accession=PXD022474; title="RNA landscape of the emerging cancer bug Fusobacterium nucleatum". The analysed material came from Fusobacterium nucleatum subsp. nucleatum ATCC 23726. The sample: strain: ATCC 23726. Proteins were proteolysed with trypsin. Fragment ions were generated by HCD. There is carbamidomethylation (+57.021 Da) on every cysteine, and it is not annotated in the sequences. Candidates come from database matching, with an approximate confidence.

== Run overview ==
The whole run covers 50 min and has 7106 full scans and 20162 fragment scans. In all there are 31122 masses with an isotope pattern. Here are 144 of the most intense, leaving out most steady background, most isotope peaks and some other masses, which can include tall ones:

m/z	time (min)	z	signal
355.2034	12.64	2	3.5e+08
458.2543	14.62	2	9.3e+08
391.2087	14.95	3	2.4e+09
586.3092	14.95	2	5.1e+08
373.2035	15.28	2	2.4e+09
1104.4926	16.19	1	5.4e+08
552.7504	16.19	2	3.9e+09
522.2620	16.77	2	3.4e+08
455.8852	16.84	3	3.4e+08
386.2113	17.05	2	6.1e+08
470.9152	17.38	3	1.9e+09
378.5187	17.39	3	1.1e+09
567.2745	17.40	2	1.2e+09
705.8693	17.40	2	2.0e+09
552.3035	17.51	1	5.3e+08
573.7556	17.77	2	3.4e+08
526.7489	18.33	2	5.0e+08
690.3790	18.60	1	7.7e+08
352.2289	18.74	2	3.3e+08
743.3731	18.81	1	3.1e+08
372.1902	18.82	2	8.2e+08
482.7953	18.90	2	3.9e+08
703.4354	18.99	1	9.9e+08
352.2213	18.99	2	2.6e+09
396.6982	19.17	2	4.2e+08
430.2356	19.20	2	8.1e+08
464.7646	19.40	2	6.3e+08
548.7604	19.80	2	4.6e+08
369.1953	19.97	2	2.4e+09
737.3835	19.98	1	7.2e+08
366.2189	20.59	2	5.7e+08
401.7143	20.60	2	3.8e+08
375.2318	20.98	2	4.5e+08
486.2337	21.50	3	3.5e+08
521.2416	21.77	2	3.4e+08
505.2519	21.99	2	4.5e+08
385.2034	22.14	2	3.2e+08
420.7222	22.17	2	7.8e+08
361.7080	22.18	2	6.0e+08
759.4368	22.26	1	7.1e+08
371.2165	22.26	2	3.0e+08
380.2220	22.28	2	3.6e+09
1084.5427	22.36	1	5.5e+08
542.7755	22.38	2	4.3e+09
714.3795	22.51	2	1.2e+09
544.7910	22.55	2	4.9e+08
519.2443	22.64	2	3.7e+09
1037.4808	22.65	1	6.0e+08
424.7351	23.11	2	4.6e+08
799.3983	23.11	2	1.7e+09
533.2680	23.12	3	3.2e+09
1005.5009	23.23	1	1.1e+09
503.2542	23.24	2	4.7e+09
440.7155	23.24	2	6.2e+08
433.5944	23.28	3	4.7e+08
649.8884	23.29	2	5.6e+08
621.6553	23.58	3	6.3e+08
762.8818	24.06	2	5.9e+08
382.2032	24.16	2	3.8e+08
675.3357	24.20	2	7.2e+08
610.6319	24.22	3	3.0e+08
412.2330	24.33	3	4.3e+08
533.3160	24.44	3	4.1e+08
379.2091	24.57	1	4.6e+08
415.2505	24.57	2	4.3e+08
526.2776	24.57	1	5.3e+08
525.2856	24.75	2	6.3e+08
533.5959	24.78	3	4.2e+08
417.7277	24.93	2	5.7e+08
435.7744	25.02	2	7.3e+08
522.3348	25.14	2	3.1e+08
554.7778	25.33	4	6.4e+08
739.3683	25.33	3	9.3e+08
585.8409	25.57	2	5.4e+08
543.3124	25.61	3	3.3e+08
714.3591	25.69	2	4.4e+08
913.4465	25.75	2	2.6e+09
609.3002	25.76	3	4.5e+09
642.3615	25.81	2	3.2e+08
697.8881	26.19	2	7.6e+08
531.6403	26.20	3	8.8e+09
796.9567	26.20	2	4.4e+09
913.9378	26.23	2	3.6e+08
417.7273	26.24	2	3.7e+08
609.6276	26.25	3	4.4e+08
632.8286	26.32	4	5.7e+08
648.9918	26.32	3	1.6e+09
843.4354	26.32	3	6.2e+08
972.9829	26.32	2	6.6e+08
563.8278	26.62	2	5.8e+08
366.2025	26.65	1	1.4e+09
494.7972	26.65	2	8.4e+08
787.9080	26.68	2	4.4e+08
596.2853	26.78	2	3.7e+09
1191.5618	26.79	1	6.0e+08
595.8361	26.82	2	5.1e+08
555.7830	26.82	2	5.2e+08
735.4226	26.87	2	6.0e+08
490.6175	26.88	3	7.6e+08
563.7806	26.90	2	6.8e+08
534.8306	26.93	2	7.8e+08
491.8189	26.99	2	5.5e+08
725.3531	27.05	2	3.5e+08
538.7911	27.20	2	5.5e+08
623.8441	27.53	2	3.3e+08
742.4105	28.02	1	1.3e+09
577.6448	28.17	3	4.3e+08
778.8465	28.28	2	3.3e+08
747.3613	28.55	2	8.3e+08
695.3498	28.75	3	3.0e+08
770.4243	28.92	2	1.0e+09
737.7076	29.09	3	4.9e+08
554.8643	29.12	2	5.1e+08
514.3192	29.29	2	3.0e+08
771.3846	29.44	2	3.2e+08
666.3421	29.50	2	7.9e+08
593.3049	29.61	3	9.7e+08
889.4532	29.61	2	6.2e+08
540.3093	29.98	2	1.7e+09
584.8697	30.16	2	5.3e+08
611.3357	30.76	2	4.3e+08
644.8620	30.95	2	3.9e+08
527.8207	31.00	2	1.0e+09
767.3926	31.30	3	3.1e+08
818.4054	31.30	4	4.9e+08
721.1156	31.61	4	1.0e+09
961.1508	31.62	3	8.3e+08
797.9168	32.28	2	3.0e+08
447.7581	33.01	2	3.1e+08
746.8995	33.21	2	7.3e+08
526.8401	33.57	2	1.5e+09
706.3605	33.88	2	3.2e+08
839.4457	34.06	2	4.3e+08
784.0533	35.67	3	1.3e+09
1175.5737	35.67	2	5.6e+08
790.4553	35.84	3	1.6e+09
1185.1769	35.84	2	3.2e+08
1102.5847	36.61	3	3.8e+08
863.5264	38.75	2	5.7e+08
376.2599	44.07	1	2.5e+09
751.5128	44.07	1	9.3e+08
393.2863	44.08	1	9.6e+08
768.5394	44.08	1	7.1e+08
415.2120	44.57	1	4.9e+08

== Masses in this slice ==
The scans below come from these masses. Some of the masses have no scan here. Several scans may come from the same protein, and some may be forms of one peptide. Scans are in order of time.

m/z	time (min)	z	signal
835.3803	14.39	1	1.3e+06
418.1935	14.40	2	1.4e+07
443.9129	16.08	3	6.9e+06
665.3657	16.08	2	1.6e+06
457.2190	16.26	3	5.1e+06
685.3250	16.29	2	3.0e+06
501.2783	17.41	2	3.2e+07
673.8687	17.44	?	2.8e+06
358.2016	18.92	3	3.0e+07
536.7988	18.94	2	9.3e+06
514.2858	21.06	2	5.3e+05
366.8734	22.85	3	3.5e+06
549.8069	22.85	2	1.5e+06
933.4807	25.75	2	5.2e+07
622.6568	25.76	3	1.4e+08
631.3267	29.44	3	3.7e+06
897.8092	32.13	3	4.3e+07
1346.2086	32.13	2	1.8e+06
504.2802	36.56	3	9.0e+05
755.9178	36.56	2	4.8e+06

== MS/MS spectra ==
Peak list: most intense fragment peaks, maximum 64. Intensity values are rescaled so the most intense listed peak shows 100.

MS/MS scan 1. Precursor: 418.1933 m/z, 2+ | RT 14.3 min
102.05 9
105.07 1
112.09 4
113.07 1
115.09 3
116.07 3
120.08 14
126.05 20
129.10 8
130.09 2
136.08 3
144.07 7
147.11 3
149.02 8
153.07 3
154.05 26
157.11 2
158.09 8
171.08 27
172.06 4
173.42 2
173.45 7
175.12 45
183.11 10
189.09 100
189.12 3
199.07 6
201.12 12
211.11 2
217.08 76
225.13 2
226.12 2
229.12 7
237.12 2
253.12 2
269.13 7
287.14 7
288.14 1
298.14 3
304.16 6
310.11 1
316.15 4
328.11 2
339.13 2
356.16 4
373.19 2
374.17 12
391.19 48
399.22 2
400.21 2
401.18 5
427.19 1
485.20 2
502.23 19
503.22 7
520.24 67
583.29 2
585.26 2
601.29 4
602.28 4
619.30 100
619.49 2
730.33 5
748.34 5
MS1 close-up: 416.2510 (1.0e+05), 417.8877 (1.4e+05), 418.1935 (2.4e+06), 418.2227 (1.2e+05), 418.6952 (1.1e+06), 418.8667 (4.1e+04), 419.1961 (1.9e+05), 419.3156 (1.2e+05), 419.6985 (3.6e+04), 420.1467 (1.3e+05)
Match: SEVESER (confident, 99%)
Identified fragments: 102.05 = Imm-E, 112.09 = Imm-R-NH3, 157.11 = y1-H2O, 158.09 = y1-NH3, 175.12 = y1, 189.09 = a2, 199.07 = b2-H2O, 201.12 = internal-EV-CO, 211.11 = internal-EV-H2O, 217.08 = b2, 229.12 = internal-EV, 287.14 = y2-NH3, 298.14 = b3-H2O, 304.16 = y2, 316.15 = b3, 374.17 = y3-NH3, 391.19 = y3, 427.19 = b4-H2O, 502.23 = y4-H2O, 520.24 = y4, 601.29 = y5-H2O, 602.28 = y5-NH3, 619.30 = y5, 730.33 = y6-H2O, 748.34 = y6

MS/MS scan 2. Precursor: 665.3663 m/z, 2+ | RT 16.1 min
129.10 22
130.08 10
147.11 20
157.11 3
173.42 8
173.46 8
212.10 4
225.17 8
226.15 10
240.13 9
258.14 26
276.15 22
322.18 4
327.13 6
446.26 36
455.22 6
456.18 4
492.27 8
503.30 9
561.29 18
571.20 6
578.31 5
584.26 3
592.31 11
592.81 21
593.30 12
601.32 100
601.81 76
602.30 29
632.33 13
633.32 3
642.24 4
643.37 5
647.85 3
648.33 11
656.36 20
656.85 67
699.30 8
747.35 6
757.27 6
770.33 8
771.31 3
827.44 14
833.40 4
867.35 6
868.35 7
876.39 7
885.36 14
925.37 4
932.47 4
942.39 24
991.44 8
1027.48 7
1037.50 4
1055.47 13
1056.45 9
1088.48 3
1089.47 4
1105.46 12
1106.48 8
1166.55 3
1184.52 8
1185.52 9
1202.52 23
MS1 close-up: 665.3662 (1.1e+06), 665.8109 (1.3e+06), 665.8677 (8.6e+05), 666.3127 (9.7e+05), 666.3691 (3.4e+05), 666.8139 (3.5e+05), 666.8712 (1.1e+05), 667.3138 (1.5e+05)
Match: RLQVGTGDRAEK (confident, 99%)
Identified fragments: 129.10 = y1-H2O, 130.08 = y1-NH3, 147.11 = y1, 258.14 = y2-H2O, 276.15 = y2, 492.27 = b9^2, 503.30 = y4, 578.31 = y11-H2O^2, 592.31 = b11^2, 656.36 = prec-H2O^2, 656.85 = prec-NH3^2, 827.44 = b8, 833.40 = y8, 932.47 = y9
Another precursor seems to contribute: KPNDEDANGIEK, 2+, precursor 665.32. Ions: 226.15 = b2, 446.26 = y4, 455.22 = b4, 699.30 = b6, 770.33 = b7

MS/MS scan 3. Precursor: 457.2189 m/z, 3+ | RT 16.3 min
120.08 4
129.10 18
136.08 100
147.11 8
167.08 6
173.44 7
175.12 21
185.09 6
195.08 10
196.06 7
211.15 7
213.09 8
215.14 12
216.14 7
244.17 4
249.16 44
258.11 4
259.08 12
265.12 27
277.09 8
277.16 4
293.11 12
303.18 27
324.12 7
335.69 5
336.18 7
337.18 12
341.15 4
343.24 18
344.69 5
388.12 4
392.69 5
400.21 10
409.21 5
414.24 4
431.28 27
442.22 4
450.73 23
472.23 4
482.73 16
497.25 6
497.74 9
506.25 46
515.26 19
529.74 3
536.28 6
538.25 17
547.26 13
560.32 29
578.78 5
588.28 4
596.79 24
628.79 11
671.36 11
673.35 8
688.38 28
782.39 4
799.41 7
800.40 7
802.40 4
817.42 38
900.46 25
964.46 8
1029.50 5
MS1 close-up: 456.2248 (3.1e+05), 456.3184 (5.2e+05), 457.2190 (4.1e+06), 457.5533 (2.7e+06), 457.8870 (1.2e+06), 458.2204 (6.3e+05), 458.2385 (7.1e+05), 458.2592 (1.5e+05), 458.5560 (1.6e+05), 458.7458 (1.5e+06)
Match: LYEM[+15.9949]EQEKQR (confident, 99%)
Identified fragments: 136.08 = Imm-Y, 175.12 = y1, 249.16 = a2, 258.11 = internal-EQ, 259.08 = internal-EM[+15.9949]-H2O, 265.12 = internal-YE-CO, 277.09 = internal-EM[+15.9949], 277.16 = b2, 293.11 = internal-YE, 303.18 = y2, 335.69 = y5-H2O^2, 336.18 = y5-NH3^2, 344.69 = y5^2, 400.21 = y6-H2O^2, 409.21 = y6^2, 431.28 = y3, 450.73 = y7-CH4SO^2, 482.73 = y7^2, 515.26 = y8-CH4SO^2, 538.25 = y8-H2O^2, 547.26 = y8^2, 560.32 = y4, 596.79 = y9-CH4SO^2, 628.79 = y9^2, 671.36 = y5-NH3, 688.38 = y5, 799.41 = y6-H2O, 800.40 = y6-NH3, 817.42 = y6, 900.46 = y7-CH4SO, 964.46 = y7, 1029.50 = y8-CH4SO

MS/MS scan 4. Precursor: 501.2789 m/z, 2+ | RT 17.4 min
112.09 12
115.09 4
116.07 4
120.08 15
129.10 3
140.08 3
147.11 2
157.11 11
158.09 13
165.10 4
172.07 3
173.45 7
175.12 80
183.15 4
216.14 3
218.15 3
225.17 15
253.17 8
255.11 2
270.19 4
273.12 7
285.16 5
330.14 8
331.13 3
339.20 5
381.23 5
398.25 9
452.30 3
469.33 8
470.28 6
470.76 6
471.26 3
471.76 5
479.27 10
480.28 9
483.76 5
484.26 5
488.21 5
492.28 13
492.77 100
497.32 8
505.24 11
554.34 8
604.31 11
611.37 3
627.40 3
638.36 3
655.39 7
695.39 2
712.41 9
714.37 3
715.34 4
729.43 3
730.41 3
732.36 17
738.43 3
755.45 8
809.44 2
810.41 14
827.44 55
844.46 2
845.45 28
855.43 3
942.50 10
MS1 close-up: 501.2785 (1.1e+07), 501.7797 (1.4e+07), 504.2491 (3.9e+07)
Relative to scan 2, the neutral mass is about 328.17 Da lighter. Recurring here: that scan's b8. Shifted by that mass: that scan's y4 to 175.12 (y1 here), y9 to 604.31 (y6 here).
Match: RLQVGTGDR (confident, 99%)
Identified fragments: 112.09 = Imm-R-NH3, 157.11 = y1-H2O, 158.09 = y1-NH3, 175.12 = y1, 253.17 = b2-NH3, 270.19 = b2, 273.12 = y2-NH3, 285.16 = internal-QVG, 330.14 = y3-NH3, 381.23 = b3-NH3, 398.25 = b3, 469.33 = a4, 488.21 = y5-NH3, 492.28 = prec-H2O^2, 492.77 = prec-NH3^2, 497.32 = b4, 505.24 = y5, 554.34 = b5, 604.31 = y6, 627.40 = a6, 638.36 = b6-NH3, 655.39 = b6, 695.39 = b7-NH3, 712.41 = b7, 715.34 = y7-NH3, 732.36 = y7, 809.44 = b8-H2O, 810.41 = b8-NH3, 827.44 = b8, 845.45 = y8

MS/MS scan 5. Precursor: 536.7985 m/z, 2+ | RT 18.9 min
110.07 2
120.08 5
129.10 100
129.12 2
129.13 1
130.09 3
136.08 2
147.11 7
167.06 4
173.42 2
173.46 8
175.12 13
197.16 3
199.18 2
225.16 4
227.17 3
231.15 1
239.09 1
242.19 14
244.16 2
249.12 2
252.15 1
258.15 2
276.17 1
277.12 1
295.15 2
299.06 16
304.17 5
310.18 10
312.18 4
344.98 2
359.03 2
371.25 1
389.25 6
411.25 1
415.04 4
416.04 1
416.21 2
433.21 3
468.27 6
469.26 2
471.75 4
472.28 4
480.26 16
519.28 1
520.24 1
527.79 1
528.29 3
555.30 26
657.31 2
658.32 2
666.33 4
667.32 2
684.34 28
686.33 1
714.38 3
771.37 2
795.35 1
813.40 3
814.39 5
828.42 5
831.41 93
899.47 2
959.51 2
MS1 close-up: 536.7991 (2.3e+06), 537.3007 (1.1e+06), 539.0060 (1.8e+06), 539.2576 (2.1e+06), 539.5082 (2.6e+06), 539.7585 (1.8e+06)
Match: LKFESGVHR (confident, 99%)
Identified fragments: 110.07 = Imm-H, 120.08 = Imm-F, 175.12 = y1, 225.16 = b2-NH3, 242.19 = b2, 249.12 = internal-FE-CO, 277.12 = internal-FE, 295.15 = y2-NH3, 312.18 = y2, 371.25 = b3-H2O, 389.25 = b3, 411.25 = y3, 416.21 = y7^2, 468.27 = y4, 471.75 = y8-NH3^2, 480.26 = y8^2, 528.29 = prec-NH3^2, 555.30 = y5, 667.32 = y6-NH3, 684.34 = y6, 813.40 = y7-H2O, 814.39 = y7-NH3, 831.41 = y7, 959.51 = y8

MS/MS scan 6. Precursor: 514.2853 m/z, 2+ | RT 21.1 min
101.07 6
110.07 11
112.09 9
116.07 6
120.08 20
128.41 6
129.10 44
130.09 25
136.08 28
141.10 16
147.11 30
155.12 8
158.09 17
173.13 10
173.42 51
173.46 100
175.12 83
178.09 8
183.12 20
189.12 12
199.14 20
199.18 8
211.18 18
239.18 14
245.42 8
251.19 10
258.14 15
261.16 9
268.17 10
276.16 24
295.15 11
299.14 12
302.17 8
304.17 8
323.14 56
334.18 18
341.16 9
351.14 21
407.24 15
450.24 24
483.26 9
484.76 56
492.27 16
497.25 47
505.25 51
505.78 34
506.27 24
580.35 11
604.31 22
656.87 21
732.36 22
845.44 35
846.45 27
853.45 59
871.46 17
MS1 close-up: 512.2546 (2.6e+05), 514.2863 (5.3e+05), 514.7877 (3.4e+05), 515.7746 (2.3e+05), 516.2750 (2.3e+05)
Against scan 4, this peptide measures about 26.01 Da heavier. Shared peaks include that scan's y1, y6, y7 and y8. Shifted by that mass: scan 4's b5 to 580.35, b8 to 853.45.
Match: [+26.0157]-RLQVGTGDR (fairly confident, 85%) or something else (doubtful, 15%)
Identified fragments: 101.07 = Imm-Q, 158.09 = y1-NH3, 175.12 = y1, 183.12 = b1, 258.14 = internal-VGT, 407.24 = b3-NH3, 505.78 = prec-NH3^2, 580.35 = b5, 604.31 = y6, 732.36 = y7, 845.44 = y8, 853.45 = b8

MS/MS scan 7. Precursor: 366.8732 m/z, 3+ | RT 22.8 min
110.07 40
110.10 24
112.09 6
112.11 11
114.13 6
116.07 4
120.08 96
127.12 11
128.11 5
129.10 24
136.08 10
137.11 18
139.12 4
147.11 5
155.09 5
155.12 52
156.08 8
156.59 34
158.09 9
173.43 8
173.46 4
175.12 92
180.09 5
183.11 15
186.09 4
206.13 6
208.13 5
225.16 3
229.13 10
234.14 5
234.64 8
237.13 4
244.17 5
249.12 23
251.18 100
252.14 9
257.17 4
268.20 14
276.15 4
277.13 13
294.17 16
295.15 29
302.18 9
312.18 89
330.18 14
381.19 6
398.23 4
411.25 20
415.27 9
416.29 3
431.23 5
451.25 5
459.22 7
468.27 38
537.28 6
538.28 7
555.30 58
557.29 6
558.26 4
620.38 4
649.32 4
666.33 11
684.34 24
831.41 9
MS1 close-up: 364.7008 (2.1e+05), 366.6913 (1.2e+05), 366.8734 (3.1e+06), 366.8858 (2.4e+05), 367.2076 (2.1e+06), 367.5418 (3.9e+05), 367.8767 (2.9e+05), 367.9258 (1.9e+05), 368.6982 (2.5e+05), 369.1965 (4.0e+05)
Against scan 5, this peptide measures about 26.02 Da heavier. Recurring here: scan 5's y1, y2, y3, y4, y5, y6 and y7. Shifted by that mass: scan 5's b2 to 268.20, b3 to 415.27.
Match: [+26.0157]-LKFESGVHR (fairly confident, 85%) or something else (doubtful, 15%)
Identified fragments: 110.07 = Imm-H, 112.09 = Imm-R-NH3, 112.11 = a1, 120.08 = Imm-F, 156.59 = y2^2, 158.09 = y1-NH3, 175.12 = y1, 206.13 = y3^2, 234.64 = y4^2, 237.13 = internal-VH, 251.18 = b2-NH3, 268.20 = b2, 294.17 = y2-H2O, 295.15 = y2-NH3, 312.18 = y2, 381.19 = internal-SGVH, 411.25 = y3, 415.27 = b3, 451.25 = y4-NH3, 468.27 = y4, 538.28 = y5-NH3, 555.30 = y5, 666.33 = y6-H2O, 684.34 = y6, 831.41 = y7

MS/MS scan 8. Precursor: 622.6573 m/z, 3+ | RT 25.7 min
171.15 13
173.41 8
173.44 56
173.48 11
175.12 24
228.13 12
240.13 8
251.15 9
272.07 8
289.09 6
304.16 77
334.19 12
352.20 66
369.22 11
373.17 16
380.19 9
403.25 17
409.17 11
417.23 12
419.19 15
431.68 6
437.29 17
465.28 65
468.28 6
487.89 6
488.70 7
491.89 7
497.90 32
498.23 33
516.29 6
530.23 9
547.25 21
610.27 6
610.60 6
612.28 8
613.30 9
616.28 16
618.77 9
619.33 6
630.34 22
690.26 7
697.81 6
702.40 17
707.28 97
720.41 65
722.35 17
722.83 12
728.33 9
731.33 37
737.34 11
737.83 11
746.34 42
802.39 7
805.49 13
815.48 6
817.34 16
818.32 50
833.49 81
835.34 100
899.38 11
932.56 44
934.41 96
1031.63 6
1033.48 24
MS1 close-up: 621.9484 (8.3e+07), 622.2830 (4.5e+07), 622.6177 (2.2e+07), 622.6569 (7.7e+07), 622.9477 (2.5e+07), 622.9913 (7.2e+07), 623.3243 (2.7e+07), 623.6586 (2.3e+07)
Match: ITHLPTGIVVQCQDER (confident, 99%)
Identified fragments: 175.12 = y1, 228.13 = internal-VQ, 251.15 = internal-HL, 304.16 = y2, 334.19 = b3-H2O, 352.20 = b3, 369.22 = internal-LPTG, 409.17 = y6-H2O^2, 419.19 = y3, 437.29 = a4, 465.28 = b4, 468.28 = internal-PTGIV, 530.23 = y4-NH3, 547.25 = y4, 690.26 = y5-NH3, 702.40 = b7-H2O, 707.28 = y5, 720.41 = b7, 815.48 = b8-H2O, 817.34 = y6-H2O, 818.32 = y6-NH3, 833.49 = b8, 835.34 = y6, 932.56 = b9, 934.41 = y7, 1031.63 = b10, 1033.48 = y8

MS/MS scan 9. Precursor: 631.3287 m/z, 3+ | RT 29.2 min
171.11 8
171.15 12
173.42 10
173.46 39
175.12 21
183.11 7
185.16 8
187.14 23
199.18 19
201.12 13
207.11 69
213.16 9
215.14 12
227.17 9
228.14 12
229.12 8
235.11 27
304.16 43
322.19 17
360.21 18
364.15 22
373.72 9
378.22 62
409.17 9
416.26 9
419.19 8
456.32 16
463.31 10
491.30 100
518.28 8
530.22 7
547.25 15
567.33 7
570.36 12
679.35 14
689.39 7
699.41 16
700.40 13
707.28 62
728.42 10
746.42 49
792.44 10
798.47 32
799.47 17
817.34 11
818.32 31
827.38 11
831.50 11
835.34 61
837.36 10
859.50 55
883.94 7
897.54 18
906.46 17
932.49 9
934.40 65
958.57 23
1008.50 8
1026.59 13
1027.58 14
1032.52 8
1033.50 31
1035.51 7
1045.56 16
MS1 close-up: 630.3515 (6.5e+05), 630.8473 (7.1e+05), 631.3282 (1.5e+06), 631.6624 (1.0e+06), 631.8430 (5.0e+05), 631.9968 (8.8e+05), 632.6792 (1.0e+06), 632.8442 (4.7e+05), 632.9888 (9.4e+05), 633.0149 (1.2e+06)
Compared with scan 8, this peptide measures about 26.01 Da heavier. Shared peaks include that scan's y1, y2, y3, y4, y5, y6 and y7. Shifted by that mass: scan 8's b3 to 378.22, b4 to 491.30, b7 to 746.42, b8 to 859.50, b9 to 958.57.
Match: [+26.0157]-ITHLPTGIVVQCQDER (fairly confident, 85%) or something else (doubtful, 15%)
Identified fragments: 171.11 = internal-GI, 175.12 = y1, 213.16 = a2, 228.14 = internal-VQ, 304.16 = y2, 360.21 = b3-H2O, 373.72 = b7^2, 378.22 = b3, 409.17 = y6-H2O^2, 419.19 = y3, 491.30 = b4, 530.22 = y4-NH3, 547.25 = y4, 689.39 = b6, 707.28 = y5, 728.42 = b7-H2O, 746.42 = b7, 817.34 = y6-H2O, 818.32 = y6-NH3, 835.34 = y6, 859.50 = b8, 934.40 = y7, 958.57 = b9

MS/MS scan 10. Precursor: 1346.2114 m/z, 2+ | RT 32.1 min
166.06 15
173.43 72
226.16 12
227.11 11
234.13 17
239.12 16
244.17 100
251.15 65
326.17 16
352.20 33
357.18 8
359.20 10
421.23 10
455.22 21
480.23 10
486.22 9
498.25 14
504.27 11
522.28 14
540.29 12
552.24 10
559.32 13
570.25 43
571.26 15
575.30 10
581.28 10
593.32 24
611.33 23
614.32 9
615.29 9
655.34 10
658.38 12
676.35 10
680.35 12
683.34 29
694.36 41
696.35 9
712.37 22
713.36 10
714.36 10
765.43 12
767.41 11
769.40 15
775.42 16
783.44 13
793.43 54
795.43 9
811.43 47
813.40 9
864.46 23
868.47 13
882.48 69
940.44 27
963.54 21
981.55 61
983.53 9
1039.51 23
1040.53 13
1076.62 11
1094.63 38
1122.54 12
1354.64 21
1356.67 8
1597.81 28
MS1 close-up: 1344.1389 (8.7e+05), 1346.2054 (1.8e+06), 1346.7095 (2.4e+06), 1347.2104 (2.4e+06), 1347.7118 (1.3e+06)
Match: IHTSTATVAVLPEVEDIQEVTVDPK (confident, 99%)
Identified fragments: 226.16 = y2-H2O, 227.11 = internal-PE, 239.12 = internal-HT, 244.17 = y2, 251.15 = b2, 326.17 = internal-PEV, 352.20 = b3, 357.18 = internal-DIQ, 359.20 = y3, 421.23 = b4-H2O, 486.22 = internal-EDIQ, 522.28 = b5-H2O, 540.29 = b5, 559.32 = y5, 570.25 = internal-PEVED, 593.32 = b6-H2O, 611.33 = b6, 658.38 = y6, 694.36 = b7-H2O, 712.37 = b7, 793.43 = b8-H2O, 811.43 = b8, 864.46 = b9-H2O, 882.48 = b9, 963.54 = b10-H2O, 981.55 = b10, 1076.62 = b11-H2O, 1094.63 = b11, 1597.81 = y14

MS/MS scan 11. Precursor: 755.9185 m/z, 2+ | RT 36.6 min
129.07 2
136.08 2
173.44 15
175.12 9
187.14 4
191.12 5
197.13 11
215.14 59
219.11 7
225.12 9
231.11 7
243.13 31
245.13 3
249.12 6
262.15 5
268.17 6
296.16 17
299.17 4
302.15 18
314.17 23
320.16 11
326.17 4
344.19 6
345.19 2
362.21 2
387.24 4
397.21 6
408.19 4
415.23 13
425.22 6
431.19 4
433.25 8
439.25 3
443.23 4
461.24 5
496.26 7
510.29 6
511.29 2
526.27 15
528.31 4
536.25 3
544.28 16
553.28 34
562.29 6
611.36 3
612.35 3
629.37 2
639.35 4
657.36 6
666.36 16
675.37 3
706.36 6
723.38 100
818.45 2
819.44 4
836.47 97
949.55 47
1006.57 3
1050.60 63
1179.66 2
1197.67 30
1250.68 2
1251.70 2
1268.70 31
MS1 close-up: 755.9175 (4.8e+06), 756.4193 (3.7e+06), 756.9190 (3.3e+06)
Match: EIAFTIIGLGAYSR (confident, 99%)
Identified fragments: 129.07 = internal-GA, 136.08 = Imm-Y, 175.12 = y1, 191.12 = internal-AF-CO, 215.14 = a2, 219.11 = internal-AF, 225.12 = b2-H2O, 231.11 = internal-FT-H2O, 243.13 = b2, 245.13 = y2-NH3, 249.12 = internal-FT, 262.15 = y2, 296.16 = b3-H2O, 299.17 = internal-GLGA, 302.15 = internal-AFT-H2O, 314.17 = b3, 320.16 = internal-AFT, 362.21 = internal-FTI, 408.19 = y3-NH3, 425.22 = y3, 433.25 = a4, 443.23 = b4-H2O, 461.24 = b4, 496.26 = y4, 536.25 = y5-NH3, 544.28 = b5-H2O, 553.28 = y5, 562.29 = b5, 657.36 = b6-H2O, 666.36 = y6, 675.37 = b6, 706.36 = y7-NH3, 723.38 = y7, 818.45 = y8-H2O, 819.44 = y8-NH3, 836.47 = y8, 949.55 = y9, 1050.60 = y10, 1179.66 = y11-H2O, 1197.67 = y11, 1268.70 = y12

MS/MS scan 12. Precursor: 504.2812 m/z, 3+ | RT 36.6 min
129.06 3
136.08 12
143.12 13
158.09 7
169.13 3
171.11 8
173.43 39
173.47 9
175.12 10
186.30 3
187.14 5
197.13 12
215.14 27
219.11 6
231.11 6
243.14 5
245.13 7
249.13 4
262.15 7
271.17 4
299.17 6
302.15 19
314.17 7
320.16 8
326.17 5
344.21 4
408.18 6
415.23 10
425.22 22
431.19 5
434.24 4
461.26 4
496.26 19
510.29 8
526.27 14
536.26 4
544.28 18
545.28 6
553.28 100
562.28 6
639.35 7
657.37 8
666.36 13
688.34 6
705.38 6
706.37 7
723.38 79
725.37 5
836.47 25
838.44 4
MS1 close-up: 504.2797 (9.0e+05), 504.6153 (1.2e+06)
Same neutral mass as scan 11, in a different charge state and at about the same time. Shared peaks include that scan's y1, y2, y3, y4, y5, y6, y7 and y8.
Match: EIAFTIIGLGAYSR (confident, 99%)
Identified fragments: 129.06 = internal-GA, 136.08 = Imm-Y, 143.12 = internal-IG-CO, 158.09 = y1-NH3, 171.11 = internal-IG, 175.12 = y1, 215.14 = a2, 219.11 = internal-AF, 243.14 = b2, 245.13 = y2-NH3, 249.13 = internal-FT, 262.15 = y2, 314.17 = b3, 425.22 = y3, 496.26 = y4, 544.28 = b5-H2O, 553.28 = y5, 657.37 = b6-H2O, 666.36 = y6, 723.38 = y7, 836.47 = y8

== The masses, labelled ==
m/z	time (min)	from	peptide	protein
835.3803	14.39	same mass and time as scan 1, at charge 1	SEVESER	prfA
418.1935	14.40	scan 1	SEVESER	prfA
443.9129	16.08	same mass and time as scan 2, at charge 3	RLQVGTGDRAEK	prfA
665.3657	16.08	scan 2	RLQVGTGDRAEK	prfA
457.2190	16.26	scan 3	LYEM[+15.9949]EQEKQR	prfA
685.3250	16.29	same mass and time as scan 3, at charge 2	LYEM[+15.9949]EQEKQR	prfA
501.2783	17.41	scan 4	RLQVGTGDR	prfA
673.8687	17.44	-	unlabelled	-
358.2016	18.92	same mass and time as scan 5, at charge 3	LKFESGVHR	prfA
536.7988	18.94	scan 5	LKFESGVHR	prfA
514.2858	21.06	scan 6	[+26.0157]-RLQVGTGDR	prfA
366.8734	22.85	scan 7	[+26.0157]-LKFESGVHR	prfA
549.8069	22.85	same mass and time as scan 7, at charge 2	[+26.0157]-LKFESGVHR	prfA
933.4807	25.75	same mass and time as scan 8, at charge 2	ITHLPTGIVVQCQDER	prfA
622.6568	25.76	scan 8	ITHLPTGIVVQCQDER	prfA
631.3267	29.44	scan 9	[+26.0157]-ITHLPTGIVVQCQDER	prfA
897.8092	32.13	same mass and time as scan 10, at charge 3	IHTSTATVAVLPEVEDIQEVTVDPK	prfA
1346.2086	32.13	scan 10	IHTSTATVAVLPEVEDIQEVTVDPK	prfA
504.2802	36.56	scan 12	EIAFTIIGLGAYSR	prfA
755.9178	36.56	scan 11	EIAFTIIGLGAYSR	prfA

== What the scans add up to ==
- Scans 1, 2, 3, 4, 5, 6, 7, 8, 9, 10, 11 and 12: 8 peptides of Peptide chain release factor 1 (prfA, Q8R5W0). These scans cover residues 168-190, 203-227, 253-268 and 285-313 of its 365 residues.